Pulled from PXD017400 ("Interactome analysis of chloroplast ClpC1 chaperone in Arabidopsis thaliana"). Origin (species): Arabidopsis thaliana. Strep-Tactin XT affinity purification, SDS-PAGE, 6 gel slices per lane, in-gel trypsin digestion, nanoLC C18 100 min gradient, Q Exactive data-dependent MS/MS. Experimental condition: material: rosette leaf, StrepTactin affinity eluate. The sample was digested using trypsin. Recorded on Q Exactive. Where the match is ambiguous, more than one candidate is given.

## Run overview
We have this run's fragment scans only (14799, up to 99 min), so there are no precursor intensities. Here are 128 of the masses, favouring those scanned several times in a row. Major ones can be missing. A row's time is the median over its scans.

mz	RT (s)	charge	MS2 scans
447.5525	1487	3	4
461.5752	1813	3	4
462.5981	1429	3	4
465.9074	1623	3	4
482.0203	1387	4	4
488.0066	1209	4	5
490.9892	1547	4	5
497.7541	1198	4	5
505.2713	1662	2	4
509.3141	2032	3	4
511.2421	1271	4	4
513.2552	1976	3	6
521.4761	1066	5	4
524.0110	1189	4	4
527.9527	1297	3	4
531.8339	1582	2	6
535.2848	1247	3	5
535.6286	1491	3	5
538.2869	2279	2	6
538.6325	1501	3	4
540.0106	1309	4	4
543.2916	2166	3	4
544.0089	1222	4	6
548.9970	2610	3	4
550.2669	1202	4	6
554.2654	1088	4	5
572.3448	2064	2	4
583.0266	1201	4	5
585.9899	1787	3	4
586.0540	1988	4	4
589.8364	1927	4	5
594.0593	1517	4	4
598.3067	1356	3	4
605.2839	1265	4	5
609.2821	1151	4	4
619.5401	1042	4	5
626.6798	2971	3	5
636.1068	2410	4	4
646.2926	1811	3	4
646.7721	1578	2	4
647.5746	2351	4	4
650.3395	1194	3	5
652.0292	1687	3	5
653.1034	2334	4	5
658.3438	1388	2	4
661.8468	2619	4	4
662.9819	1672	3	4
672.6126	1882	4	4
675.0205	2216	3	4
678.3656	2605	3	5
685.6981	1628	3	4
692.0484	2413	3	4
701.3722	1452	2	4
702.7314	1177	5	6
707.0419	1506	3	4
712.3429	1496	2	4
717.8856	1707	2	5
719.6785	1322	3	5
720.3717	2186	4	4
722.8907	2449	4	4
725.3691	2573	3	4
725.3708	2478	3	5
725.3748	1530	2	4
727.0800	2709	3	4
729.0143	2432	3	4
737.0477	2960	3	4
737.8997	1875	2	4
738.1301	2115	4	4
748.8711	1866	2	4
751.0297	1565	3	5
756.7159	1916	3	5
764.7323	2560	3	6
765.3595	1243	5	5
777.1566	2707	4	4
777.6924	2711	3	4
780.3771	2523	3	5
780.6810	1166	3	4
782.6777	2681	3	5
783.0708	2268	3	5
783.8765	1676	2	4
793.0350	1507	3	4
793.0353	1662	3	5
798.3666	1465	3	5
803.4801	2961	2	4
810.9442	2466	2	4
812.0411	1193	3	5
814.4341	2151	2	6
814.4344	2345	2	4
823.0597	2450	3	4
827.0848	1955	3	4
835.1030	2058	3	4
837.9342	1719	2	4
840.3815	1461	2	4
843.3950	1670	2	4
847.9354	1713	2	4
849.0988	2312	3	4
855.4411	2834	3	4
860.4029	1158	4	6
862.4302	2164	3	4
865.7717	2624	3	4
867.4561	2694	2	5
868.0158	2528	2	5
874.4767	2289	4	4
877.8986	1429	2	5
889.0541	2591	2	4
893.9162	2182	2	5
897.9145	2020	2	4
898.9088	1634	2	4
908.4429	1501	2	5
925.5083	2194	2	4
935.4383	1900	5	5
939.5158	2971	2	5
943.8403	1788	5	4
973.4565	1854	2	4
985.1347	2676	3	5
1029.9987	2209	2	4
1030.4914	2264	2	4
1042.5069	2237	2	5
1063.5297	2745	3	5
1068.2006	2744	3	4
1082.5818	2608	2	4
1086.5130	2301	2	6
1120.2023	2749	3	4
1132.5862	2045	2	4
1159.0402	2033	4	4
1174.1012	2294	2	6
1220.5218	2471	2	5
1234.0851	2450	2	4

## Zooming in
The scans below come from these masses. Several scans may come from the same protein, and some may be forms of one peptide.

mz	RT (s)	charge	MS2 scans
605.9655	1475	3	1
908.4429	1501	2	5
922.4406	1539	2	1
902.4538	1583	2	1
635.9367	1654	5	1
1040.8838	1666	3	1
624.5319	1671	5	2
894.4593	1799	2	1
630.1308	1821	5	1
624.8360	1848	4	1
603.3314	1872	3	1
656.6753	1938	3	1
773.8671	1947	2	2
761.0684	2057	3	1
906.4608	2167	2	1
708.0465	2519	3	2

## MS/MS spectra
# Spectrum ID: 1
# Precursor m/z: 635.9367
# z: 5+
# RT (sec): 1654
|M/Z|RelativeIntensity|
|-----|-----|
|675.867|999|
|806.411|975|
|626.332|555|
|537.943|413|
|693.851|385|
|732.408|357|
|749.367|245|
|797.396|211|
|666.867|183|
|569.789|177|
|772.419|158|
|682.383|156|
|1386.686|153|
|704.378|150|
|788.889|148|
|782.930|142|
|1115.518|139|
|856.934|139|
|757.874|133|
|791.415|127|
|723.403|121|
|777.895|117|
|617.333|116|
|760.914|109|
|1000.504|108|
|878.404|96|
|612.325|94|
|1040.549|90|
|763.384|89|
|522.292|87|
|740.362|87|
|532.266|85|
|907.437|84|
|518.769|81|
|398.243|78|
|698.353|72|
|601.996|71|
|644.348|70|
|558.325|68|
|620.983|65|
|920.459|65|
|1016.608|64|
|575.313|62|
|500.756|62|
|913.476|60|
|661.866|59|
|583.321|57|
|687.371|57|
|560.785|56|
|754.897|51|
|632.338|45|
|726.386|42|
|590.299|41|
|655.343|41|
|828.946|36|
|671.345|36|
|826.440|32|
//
Likeliest peptide: HTEALFGRPEIVITPQGTIDSSKDEH(cam)IK [0.20] or HTEALFGRPEIVITPQGTIDSSKDE(cam)HIK [0.15]
Annotated peaks for the leading candidate: 583.321 is y4; 698.353 is y5; 826.440 is y6; 913.476 is y7; 1000.504 is y8; 500.756 is y8 2+; 1115.518 is y9; 1386.686 is y12; 693.851 is y12 2+; 757.874 is y13 2+; 806.411 is y14 2+; 537.943 is y14 3+; 856.934 is y15 2+; 569.789 is b10 2+; 626.332 is b11 2+; 675.867 is b12 2+; 732.408 is b13 2+; 782.930 is b14 2+; 522.292 is b14 3+; 749.367 is y13-NH3 2+; 797.396 is y14-H2O 2+; 560.785 is b10-H2O 2+; 617.333 is b11-H2O 2+; 666.867 is b12-H2O 2+; 723.403 is b13-H2O 2+; 632.338 is precursor-H2O 5+

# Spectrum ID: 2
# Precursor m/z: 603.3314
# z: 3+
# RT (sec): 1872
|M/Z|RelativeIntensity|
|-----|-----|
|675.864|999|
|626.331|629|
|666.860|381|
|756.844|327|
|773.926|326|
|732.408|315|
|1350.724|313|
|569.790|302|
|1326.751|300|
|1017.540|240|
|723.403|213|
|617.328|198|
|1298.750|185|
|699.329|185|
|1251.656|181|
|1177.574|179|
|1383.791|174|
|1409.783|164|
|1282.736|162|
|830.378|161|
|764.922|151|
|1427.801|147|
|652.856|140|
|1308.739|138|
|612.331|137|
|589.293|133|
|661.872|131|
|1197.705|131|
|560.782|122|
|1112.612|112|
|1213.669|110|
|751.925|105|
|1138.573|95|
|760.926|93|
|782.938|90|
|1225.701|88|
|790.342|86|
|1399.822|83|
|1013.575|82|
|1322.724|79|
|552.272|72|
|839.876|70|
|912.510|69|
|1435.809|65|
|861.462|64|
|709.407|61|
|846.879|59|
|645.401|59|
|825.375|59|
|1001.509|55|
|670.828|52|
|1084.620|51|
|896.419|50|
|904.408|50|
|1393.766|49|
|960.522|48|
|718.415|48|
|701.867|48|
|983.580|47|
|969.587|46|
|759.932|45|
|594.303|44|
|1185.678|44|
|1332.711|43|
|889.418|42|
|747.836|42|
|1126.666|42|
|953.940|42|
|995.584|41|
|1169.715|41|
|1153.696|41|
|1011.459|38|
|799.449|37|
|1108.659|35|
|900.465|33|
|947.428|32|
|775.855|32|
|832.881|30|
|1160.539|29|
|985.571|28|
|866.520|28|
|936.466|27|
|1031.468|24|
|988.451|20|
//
Likeliest peptide: HTEALFGRPEIVITPQ [0.60]
Annotated peaks: 1138.573 is b10; 569.790 is b10 2+; 1251.656 is b11; 626.331 is b11 2+; 1350.724 is b12; 675.864 is b12 2+; 732.408 is b13 2+; 782.938 is b14 2+; 560.782 is b10-H2O 2+; 617.328 is b11-H2O 2+; 1332.711 is b12-H2O; 666.860 is b12-H2O 2+; 723.403 is b13-H2O 2+; 773.926 is b14-H2O 2+; 1322.724 is a12

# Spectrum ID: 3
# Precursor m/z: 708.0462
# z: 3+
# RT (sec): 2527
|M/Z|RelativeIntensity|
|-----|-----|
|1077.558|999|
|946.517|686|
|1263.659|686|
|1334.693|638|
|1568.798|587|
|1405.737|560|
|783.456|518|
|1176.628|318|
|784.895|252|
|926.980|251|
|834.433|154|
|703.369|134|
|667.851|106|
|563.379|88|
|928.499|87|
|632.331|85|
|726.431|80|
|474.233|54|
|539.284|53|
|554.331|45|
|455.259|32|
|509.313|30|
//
Likeliest peptide: LGVGQVYAASVMYGYFLKR [0.99]
Annotated peaks: 726.431 is y5; 783.456 is y6; 1077.558 is y8; 539.284 is y8 2+; 1263.659 is y10; 632.331 is y10 2+; 1334.693 is y11; 667.851 is y11 2+; 1405.737 is y12; 703.369 is y12 2+; 1568.798 is y13; 784.895 is y13 2+; 834.433 is y14 2+; 926.980 is y16 2+; 455.259 is b5; 554.331 is b6; 1176.628 is b12; 928.499 is b10-H2O

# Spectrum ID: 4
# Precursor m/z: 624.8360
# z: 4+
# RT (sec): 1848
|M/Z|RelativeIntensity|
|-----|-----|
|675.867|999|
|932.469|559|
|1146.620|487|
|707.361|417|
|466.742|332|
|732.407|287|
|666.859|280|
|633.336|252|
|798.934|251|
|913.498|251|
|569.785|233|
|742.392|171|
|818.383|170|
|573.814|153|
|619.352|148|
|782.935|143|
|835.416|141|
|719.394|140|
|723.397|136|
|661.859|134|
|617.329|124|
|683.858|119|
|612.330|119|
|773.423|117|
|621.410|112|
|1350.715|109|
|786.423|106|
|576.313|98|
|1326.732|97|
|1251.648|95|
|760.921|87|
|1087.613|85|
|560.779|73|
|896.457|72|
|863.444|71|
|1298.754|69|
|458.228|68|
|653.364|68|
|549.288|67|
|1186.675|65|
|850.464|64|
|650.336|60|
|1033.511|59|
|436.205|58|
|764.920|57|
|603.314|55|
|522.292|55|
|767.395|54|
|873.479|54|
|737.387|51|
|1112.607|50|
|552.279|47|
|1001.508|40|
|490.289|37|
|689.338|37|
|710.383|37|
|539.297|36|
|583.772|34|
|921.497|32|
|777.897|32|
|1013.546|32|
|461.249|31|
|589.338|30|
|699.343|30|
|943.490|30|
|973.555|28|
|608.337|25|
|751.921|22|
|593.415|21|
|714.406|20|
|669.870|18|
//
Likeliest peptide: HTEALFGRPEIVITPQGTIDSSK [0.99]
Annotated peaks: 436.205 is y4; 549.288 is y5; 650.336 is y6; 707.361 is y7; 835.416 is y8; 932.469 is y9; 466.742 is y9 2+; 1033.511 is y10; 1146.620 is y11; 573.814 is y11 2+; 710.383 is y20 3+; 552.279 is b5; 699.343 is b6; 569.785 is b10 2+; 1251.648 is b11; 1350.715 is b12; 675.867 is b12 2+; 732.407 is b13 2+; 782.935 is b14 2+; 522.292 is b14 3+; 689.338 is y7-H2O; 818.383 is y8-NH3; 458.228 is y9-NH3 2+; 560.779 is b10-H2O 2+; 617.329 is b11-H2O 2+; 666.859 is b12-H2O 2+; 723.397 is b13-H2O 2+

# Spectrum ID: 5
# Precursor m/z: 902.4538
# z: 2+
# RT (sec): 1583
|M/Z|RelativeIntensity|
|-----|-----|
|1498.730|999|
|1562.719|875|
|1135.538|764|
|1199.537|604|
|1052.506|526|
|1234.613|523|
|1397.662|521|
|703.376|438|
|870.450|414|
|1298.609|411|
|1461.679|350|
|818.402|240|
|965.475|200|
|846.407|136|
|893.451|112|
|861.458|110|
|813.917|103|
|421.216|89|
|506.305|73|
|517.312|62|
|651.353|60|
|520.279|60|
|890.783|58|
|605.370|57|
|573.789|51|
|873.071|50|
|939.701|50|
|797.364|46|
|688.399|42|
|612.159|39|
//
Likeliest peptide: LKTYVM(ox)SFDGETLQR [0.99]
Annotated peaks: 517.312 is y4; 703.376 is y6; 818.402 is y7; 965.475 is y8; 1052.506 is y9; 1199.537 is y10; 1298.609 is y11; 1461.679 is y12; 1562.719 is y13; 506.305 is b4; 605.370 is b5; 1135.538 is y10-CH4SO; 1234.613 is y11-CH4SO; 1498.730 is y13-CH4SO; 893.451 is precursor-H2O 2+

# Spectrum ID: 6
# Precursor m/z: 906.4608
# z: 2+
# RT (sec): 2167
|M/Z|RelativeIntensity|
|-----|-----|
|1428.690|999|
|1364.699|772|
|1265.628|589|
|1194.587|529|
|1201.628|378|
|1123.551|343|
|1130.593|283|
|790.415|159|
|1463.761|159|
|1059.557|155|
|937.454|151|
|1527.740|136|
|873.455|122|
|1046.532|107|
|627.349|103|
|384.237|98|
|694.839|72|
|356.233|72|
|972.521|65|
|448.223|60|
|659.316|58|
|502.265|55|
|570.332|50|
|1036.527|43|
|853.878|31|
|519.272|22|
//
Likeliest peptide: VGQVYAASVM(ox)YGYFLK [0.99]
Annotated peaks: 570.332 is y4; 627.349 is y5; 790.415 is y6; 937.454 is y7; 1036.527 is y8; 1123.551 is y9; 1194.587 is y10; 1265.628 is y11; 1428.690 is y12; 1527.740 is y13; 873.455 is y7-CH4SO; 972.521 is y8-CH4SO; 1059.557 is y9-CH4SO; 1130.593 is y10-CH4SO; 1201.628 is y11-CH4SO; 1364.699 is y12-CH4SO; 1463.761 is y13-CH4SO; 448.223 is internal-GQVY

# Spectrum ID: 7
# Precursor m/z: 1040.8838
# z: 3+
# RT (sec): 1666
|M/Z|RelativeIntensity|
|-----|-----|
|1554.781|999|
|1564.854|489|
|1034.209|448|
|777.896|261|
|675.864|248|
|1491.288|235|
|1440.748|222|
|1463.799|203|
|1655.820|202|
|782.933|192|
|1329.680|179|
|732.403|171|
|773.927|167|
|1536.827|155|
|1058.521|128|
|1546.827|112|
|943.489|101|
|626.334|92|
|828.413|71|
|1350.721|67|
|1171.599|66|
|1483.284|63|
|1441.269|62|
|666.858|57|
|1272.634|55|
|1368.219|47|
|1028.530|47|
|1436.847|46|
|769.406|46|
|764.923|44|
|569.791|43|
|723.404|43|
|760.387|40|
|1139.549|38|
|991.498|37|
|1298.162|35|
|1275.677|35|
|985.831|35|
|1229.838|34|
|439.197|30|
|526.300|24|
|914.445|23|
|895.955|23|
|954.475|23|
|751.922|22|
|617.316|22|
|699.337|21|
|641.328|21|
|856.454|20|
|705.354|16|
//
Likeliest peptide: HTEALFGRPEIVITPQGTIDSSKDEHIK with an M+2 precursor [0.99]
Annotated peaks: 526.300 is y4; 641.328 is y5; 769.406 is y6; 856.454 is y7; 943.489 is y8; 1058.521 is y9; 1171.599 is y10; 1272.634 is y11; 1329.680 is y12; 1554.781 is y14; 777.896 is y14 2+; 1655.820 is y15; 828.413 is y15 2+; 1440.748 is y26 2+; 1491.288 is y27 2+; 439.197 is b4; 699.337 is b6; 569.791 is b10 2+; 626.334 is b11 2+; 1350.721 is b12; 675.864 is b12 2+; 1463.799 is b13; 732.403 is b13 2+; 1564.854 is b14; 782.933 is b14 2+; 1275.677 is y23-NH3 2+; 991.498 is b9-H2O; 617.316 is b11-H2O 2+; 666.858 is b12-H2O 2+; 723.404 is b13-H2O 2+; 1546.827 is b14-H2O; 773.927 is b14-H2O 2+; 1034.209 is precursor-H2O 3+

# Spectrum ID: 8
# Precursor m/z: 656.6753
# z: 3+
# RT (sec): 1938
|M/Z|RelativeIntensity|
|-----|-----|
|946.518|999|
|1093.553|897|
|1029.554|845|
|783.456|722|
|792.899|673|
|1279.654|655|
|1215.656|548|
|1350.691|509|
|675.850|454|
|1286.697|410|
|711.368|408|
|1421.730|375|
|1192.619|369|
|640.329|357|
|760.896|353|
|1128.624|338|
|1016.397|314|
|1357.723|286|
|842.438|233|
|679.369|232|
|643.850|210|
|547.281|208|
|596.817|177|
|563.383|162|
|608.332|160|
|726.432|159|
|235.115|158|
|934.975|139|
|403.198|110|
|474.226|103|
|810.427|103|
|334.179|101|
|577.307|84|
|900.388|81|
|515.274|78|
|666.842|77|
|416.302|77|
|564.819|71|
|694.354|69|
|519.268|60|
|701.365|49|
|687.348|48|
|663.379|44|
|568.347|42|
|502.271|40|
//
Against scan 6, this peptide measures about 156.10 Da heavier. Shifted by that mass: scan 6's y4 to 726.432 (y5 here), y5 to 783.456 (y6 here), y6 to 946.518 (y7 here), y7 to 1093.553 (y8 here), y8 to 1192.619 (y9 here).
Likeliest peptide: VGQVYAASVM(ox)YGYFLKR [0.99]
Annotated peaks: 416.302 is y3; 726.432 is y5; 783.456 is y6; 946.518 is y7; 1093.553 is y8; 1192.619 is y9; 596.817 is y9 2+; 1279.654 is y10; 640.329 is y10 2+; 1350.691 is y11; 675.850 is y11 2+; 1421.730 is y12; 711.368 is y12 2+; 792.899 is y13 2+; 842.438 is y14 2+; 934.975 is y16 2+; 1029.554 is y8-CH4SO; 1128.624 is y9-CH4SO; 564.819 is y9-CH4SO 2+; 1215.656 is y10-CH4SO; 608.332 is y10-CH4SO 2+; 1286.697 is y11-CH4SO; 643.850 is y11-CH4SO 2+; 666.842 is y11-H2O 2+; 1357.723 is y12-CH4SO; 679.369 is y12-CH4SO 2+; 760.896 is y13-CH4SO 2+; 334.179 is internal-VYA

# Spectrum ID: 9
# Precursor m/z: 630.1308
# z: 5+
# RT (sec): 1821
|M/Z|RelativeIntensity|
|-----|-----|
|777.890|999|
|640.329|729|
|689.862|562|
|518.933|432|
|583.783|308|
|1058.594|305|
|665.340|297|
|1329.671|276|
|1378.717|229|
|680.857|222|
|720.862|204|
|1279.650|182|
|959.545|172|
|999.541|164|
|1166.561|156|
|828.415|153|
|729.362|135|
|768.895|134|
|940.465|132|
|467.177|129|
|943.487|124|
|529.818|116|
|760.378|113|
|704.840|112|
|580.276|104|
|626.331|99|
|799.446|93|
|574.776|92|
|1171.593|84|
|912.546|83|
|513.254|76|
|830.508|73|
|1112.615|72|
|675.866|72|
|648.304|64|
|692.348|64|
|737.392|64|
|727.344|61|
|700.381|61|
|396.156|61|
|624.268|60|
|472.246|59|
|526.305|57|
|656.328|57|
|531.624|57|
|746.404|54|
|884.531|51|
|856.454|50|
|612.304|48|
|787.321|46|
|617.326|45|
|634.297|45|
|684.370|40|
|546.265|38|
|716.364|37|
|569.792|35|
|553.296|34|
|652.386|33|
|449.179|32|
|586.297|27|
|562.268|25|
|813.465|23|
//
Likeliest peptide: (fo)-HTEALFGRPEIVITPQGTIDSSKDEHIK [0.70] or HT(fo)EALFGRPEIVITPQGTIDSSKDEHIK [0.15]
Annotated peaks for the leading candidate: 526.305 is y4; 856.454 is y7; 943.487 is y8; 472.246 is y8 2+; 1171.593 is y10; 586.297 is y10 2+; 1329.671 is y12; 665.340 is y12 2+; 729.362 is y13 2+; 777.890 is y14 2+; 518.933 is y14 3+; 828.415 is y15 2+; 396.156 is b3; 580.276 is b5; 727.344 is b6; 940.465 is b8; 1166.561 is b10; 583.783 is b10 2+; 1279.650 is b11; 640.329 is b11 2+; 1378.717 is b12; 689.862 is b12 2+; 746.404 is b13 2+; 531.624 is b14 3+; 656.328 is y12-H2O 2+; 720.862 is y13-NH3 2+; 768.895 is y14-H2O 2+; 449.179 is b4-H2O; 562.268 is b5-H2O; 574.776 is b10-H2O 2+; 680.857 is b12-H2O 2+; 737.392 is b13-H2O 2+; 612.304 is internal-PQGTID

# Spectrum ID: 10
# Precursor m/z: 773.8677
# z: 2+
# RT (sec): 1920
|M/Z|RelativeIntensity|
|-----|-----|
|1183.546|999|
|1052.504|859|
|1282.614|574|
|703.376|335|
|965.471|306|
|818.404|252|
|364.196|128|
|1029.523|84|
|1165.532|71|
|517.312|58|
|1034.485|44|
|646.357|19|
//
Compared with scan 5, this peptide measures about 257.17 Da lighter. The peaks in common include scan 5's y4, y6, y7, y8 and y9.
Likeliest peptide: TYVMSFDGETLQR [0.99]
Annotated peaks: 517.312 is y4; 646.357 is y5; 703.376 is y6; 818.404 is y7; 965.471 is y8; 1052.504 is y9; 1183.546 is y10; 1282.614 is y11; 1034.485 is y9-H2O; 1165.532 is y10-H2O

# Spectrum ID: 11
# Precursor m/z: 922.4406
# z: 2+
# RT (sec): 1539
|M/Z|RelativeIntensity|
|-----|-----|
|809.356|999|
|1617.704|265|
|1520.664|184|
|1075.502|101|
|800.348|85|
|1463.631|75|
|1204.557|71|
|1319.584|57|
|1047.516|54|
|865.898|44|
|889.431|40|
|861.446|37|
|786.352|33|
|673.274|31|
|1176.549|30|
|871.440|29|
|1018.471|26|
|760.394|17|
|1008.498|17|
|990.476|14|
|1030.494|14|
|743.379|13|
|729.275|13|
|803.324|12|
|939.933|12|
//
Likeliest peptide: ILPGGSDEGET(fo)SIEQAGR [0.75] or ILPGGSDEGETS(fo)IEQAGR [0.05]
Annotated peaks for the leading candidate: 760.394 is y7; 889.431 is y8; 1018.471 is y9; 1075.502 is y10; 1204.557 is y11; 1319.584 is y12; 1463.631 is y14; 1520.664 is y15; 1617.704 is y16; 809.356 is y16 2+; 865.898 is y17 2+; 743.379 is y7-NH3; 871.440 is y8-H2O; 800.348 is y16-H2O 2+

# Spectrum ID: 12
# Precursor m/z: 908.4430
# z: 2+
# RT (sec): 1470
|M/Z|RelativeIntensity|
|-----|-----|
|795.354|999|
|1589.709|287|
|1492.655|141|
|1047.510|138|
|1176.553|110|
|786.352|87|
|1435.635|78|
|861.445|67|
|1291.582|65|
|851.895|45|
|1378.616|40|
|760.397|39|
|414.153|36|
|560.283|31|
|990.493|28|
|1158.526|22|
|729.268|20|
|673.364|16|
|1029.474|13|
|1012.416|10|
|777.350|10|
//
Likeliest peptide: ILPGGSDEGETSIEQAGR [0.99]
Annotated peaks: 560.283 is y5; 673.364 is y6; 760.397 is y7; 861.445 is y8; 990.493 is y9; 1047.510 is y10; 1176.553 is y11; 1291.582 is y12; 1378.616 is y13; 1435.635 is y14; 1492.655 is y15; 1589.709 is y16; 795.354 is y16 2+; 851.895 is y17 2+; 786.352 is y16-H2O 2+

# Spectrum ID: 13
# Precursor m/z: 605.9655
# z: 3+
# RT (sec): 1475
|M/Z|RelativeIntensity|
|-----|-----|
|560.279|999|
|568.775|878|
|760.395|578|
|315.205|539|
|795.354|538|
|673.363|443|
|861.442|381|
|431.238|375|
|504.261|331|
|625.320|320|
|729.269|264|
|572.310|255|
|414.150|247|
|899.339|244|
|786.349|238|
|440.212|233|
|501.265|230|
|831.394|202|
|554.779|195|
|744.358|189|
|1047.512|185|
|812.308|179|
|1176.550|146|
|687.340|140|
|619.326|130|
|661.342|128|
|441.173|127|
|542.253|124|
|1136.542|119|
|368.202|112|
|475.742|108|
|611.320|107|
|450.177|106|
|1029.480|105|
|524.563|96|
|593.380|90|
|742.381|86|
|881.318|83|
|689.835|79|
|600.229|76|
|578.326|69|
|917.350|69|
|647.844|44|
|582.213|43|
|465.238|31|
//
Same neutral mass as scan 12, at another charge and at about the same time. The peaks in common include scan 12's y5, y6, y7, y8, y10, y11 and y16 2+.
Likeliest peptide: ILPGGSDEGETSIEQAGR [0.90]
Annotated peaks: 431.238 is y4; 560.279 is y5; 673.363 is y6; 760.395 is y7; 861.442 is y8; 1047.512 is y10; 1176.550 is y11; 795.354 is y16 2+; 742.381 is y7-H2O; 786.349 is y16-H2O 2+

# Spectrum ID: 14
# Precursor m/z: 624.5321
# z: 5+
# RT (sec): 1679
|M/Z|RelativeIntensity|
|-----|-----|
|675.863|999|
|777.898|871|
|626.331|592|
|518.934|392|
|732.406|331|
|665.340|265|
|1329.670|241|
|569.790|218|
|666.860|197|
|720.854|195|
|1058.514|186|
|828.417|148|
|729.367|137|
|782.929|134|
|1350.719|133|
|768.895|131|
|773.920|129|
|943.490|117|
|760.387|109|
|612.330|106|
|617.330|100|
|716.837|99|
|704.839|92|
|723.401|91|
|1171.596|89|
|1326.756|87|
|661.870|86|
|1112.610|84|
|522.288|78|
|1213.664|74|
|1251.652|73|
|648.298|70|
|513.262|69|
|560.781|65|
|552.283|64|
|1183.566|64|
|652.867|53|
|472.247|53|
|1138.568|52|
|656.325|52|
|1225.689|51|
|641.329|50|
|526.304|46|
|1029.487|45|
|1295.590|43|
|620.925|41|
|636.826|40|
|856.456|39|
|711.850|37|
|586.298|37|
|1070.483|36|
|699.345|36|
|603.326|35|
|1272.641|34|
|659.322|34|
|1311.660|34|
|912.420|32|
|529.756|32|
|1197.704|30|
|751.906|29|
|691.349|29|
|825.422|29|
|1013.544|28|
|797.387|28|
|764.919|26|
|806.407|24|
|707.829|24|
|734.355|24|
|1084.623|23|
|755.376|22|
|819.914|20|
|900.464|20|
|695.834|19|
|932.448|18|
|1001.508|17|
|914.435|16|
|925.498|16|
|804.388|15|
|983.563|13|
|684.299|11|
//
Against scan 4, the neutral mass is about 622.31 Da heavier. The peaks in common include that scan's b6, b10 2+, b11, b12, b12 2+, b13 2+, b14 2+ and b14 3+. Moved by the same mass, divided by the ion's charge: scan 4's y4 to 1058.514 (y9 here), y5 to 1171.596 (y10 here), y6 to 1272.641 (y11 here), y7 to 1329.670 (y12 here), y9 2+ to 777.898 (y14 2+ here).
Likeliest peptide: HTEALFGRPEIVITPQGTIDSSKDEHIK [0.99]
Annotated peaks: 526.304 is y4; 641.329 is y5; 856.456 is y7; 943.490 is y8; 472.247 is y8 2+; 1058.514 is y9; 529.756 is y9 2+; 1171.596 is y10; 586.298 is y10 2+; 1272.641 is y11; 636.826 is y11 2+; 1329.670 is y12; 665.340 is y12 2+; 729.367 is y13 2+; 777.898 is y14 2+; 518.934 is y14 3+; 828.417 is y15 2+; 552.283 is b5; 699.345 is b6; 1138.568 is b10; 569.790 is b10 2+; 1251.652 is b11; 626.331 is b11 2+; 1350.719 is b12; 675.863 is b12 2+; 732.406 is b13 2+; 782.929 is b14 2+; 522.288 is b14 3+; 1311.660 is y12-H2O; 656.325 is y12-H2O 2+; 720.854 is y13-NH3 2+; 768.895 is y14-H2O 2+; 819.914 is y15-NH3 2+; 925.498 is y17-H2O 2+; 560.781 is b10-H2O 2+; 617.330 is b11-H2O 2+; 666.860 is b12-H2O 2+; 723.401 is b13-H2O 2+; 773.920 is b14-H2O 2+; 620.925 is precursor-H2O 5+

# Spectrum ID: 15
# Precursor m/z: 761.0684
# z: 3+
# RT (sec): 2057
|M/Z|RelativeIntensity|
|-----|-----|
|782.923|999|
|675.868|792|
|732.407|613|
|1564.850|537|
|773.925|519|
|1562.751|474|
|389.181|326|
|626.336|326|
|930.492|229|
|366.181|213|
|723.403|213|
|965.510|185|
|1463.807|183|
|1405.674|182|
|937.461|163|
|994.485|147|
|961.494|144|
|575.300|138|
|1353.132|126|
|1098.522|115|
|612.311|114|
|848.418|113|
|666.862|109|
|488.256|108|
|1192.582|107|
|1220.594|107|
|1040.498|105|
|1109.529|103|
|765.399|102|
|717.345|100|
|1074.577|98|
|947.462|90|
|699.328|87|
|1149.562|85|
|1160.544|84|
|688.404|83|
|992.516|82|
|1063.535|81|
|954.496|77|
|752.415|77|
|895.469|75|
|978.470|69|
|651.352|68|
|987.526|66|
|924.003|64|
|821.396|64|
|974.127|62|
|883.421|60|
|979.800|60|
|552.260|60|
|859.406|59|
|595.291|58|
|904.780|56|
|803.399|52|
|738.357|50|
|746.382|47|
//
Against scan 4, the neutral mass is about 215.13 Da lighter. The peaks in common include that scan's b12 2+, b13 2+ and b14 2+. Shifted by that mass: scan 4's y9 to 717.345 (y7 here).
Likeliest peptide: HTEALFGRPEIVITPQGTIDS [0.90]
Annotated peaks: 717.345 is y7; 626.336 is b11 2+; 675.868 is b12 2+; 1463.807 is b13; 732.407 is b13 2+; 1564.850 is b14; 782.923 is b14 2+; 895.469 is b16 2+; 924.003 is b17 2+; 699.328 is y7-H2O; 738.357 is b7-H2O; 666.862 is b12-H2O 2+; 723.403 is b13-H2O 2+; 773.925 is b14-H2O 2+; 965.510 is b18-H2O 2+

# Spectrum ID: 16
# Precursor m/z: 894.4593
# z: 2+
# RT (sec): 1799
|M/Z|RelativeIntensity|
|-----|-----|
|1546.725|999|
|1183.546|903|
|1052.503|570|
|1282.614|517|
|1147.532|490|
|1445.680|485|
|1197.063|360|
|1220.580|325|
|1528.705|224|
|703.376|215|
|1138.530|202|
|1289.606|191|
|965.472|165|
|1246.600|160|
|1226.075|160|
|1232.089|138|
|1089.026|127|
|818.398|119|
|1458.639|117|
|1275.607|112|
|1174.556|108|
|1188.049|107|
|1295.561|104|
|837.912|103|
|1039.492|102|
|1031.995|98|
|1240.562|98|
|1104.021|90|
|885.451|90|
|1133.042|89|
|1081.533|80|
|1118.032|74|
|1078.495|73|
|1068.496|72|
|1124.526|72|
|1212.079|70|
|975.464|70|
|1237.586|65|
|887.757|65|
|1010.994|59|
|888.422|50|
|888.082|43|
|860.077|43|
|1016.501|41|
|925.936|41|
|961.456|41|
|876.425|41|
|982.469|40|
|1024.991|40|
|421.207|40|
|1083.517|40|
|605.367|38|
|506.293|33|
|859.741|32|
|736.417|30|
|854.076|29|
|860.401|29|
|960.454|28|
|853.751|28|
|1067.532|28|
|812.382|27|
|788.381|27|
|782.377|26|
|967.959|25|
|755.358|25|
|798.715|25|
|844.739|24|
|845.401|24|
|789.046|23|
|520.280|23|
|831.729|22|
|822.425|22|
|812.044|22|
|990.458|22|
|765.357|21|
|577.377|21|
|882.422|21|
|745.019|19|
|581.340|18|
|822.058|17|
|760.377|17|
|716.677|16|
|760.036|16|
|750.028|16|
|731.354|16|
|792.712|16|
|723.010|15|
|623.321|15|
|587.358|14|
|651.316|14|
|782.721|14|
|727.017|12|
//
Against scan 5, the neutral mass is about 15.99 Da lighter. The peaks in common include scan 5's b4, b5, y6, y7, y8 and y9. Moved by the same mass: scan 5's y10 to 1183.546, y11 to 1282.614, y12 to 1445.680, y13 to 1546.725.
Likeliest peptide: LKTYVMSFDGETLQR [0.99]
Annotated peaks: 703.376 is y6; 818.398 is y7; 965.472 is y8; 1052.503 is y9; 1183.546 is y10; 1282.614 is y11; 1445.680 is y12; 1546.725 is y13; 837.912 is y14 2+; 506.293 is b4; 605.367 is b5; 1528.705 is y13-H2O; 765.357 is y13-NH3 2+; 587.358 is b5-H2O; 1067.532 is b9-H2O; 577.377 is a5; 885.451 is precursor-H2O 2+

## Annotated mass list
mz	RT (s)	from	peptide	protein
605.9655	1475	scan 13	ILPGGSDEGETSIEQAGR	Alanine-tRNA ligase, putative (DUF760) (Q9LP80)
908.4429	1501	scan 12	ILPGGSDEGETSIEQAGR	Alanine-tRNA ligase, putative (DUF760) (Q9LP80)
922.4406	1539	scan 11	ILPGGSDEGET(fo)SIEQAGR (uncertain)	Alanine-tRNA ligase, putative (DUF760) (Q9LP80), if the peptide is right
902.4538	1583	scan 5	LKTYVM(ox)SFDGETLQR	Alanine-tRNA ligase, putative (DUF760) (Q9LP80)
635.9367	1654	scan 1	HTEALFGRPEIVITPQGTIDSSKDEH(cam)IK (only a guess)	Alanine-tRNA ligase, putative (DUF760) (Q9LP80), if the peptide is right
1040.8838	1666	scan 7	HTEALFGRPEIVITPQGTIDSSKDEHIK with an M+2 precursor	Alanine-tRNA ligase, putative (DUF760) (Q9LP80)
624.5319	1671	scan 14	HTEALFGRPEIVITPQGTIDSSKDEHIK	Alanine-tRNA ligase, putative (DUF760) (Q9LP80)
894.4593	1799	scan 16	LKTYVMSFDGETLQR	Alanine-tRNA ligase, putative (DUF760) (Q9LP80)
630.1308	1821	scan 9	(fo)-HTEALFGRPEIVITPQGTIDSSKDEHIK (site uncertain)	Alanine-tRNA ligase, putative (DUF760) (Q9LP80)
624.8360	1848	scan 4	HTEALFGRPEIVITPQGTIDSSK	Alanine-tRNA ligase, putative (DUF760) (Q9LP80)
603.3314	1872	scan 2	HTEALFGRPEIVITPQ (uncertain)	Alanine-tRNA ligase, putative (DUF760) (Q9LP80), if the peptide is right
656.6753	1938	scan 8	VGQVYAASVM(ox)YGYFLKR	Alanine-tRNA ligase, putative (DUF760) (Q9LP80)
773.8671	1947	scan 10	TYVMSFDGETLQR	Alanine-tRNA ligase, putative (DUF760) (Q9LP80)
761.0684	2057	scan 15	HTEALFGRPEIVITPQGTIDS	Alanine-tRNA ligase, putative (DUF760) (Q9LP80)
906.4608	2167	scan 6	VGQVYAASVM(ox)YGYFLK	Alanine-tRNA ligase, putative (DUF760) (Q9LP80)
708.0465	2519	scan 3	LGVGQVYAASVMYGYFLKR	Alanine-tRNA ligase, putative (DUF760) (Q9LP80)

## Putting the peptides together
- Scans 3, 4, 5, 6, 7, 8, 9, 10, 12, 13, 14, 15 and 16: 9 peptides of Alanine-tRNA ligase, putative (DUF760) (At1g48450, Q9LP80). These scans cover residues 237-255, 268-285, 330-344 and 360-387 of its 423 residues. Scans 1, 2 and 11 may belong here too.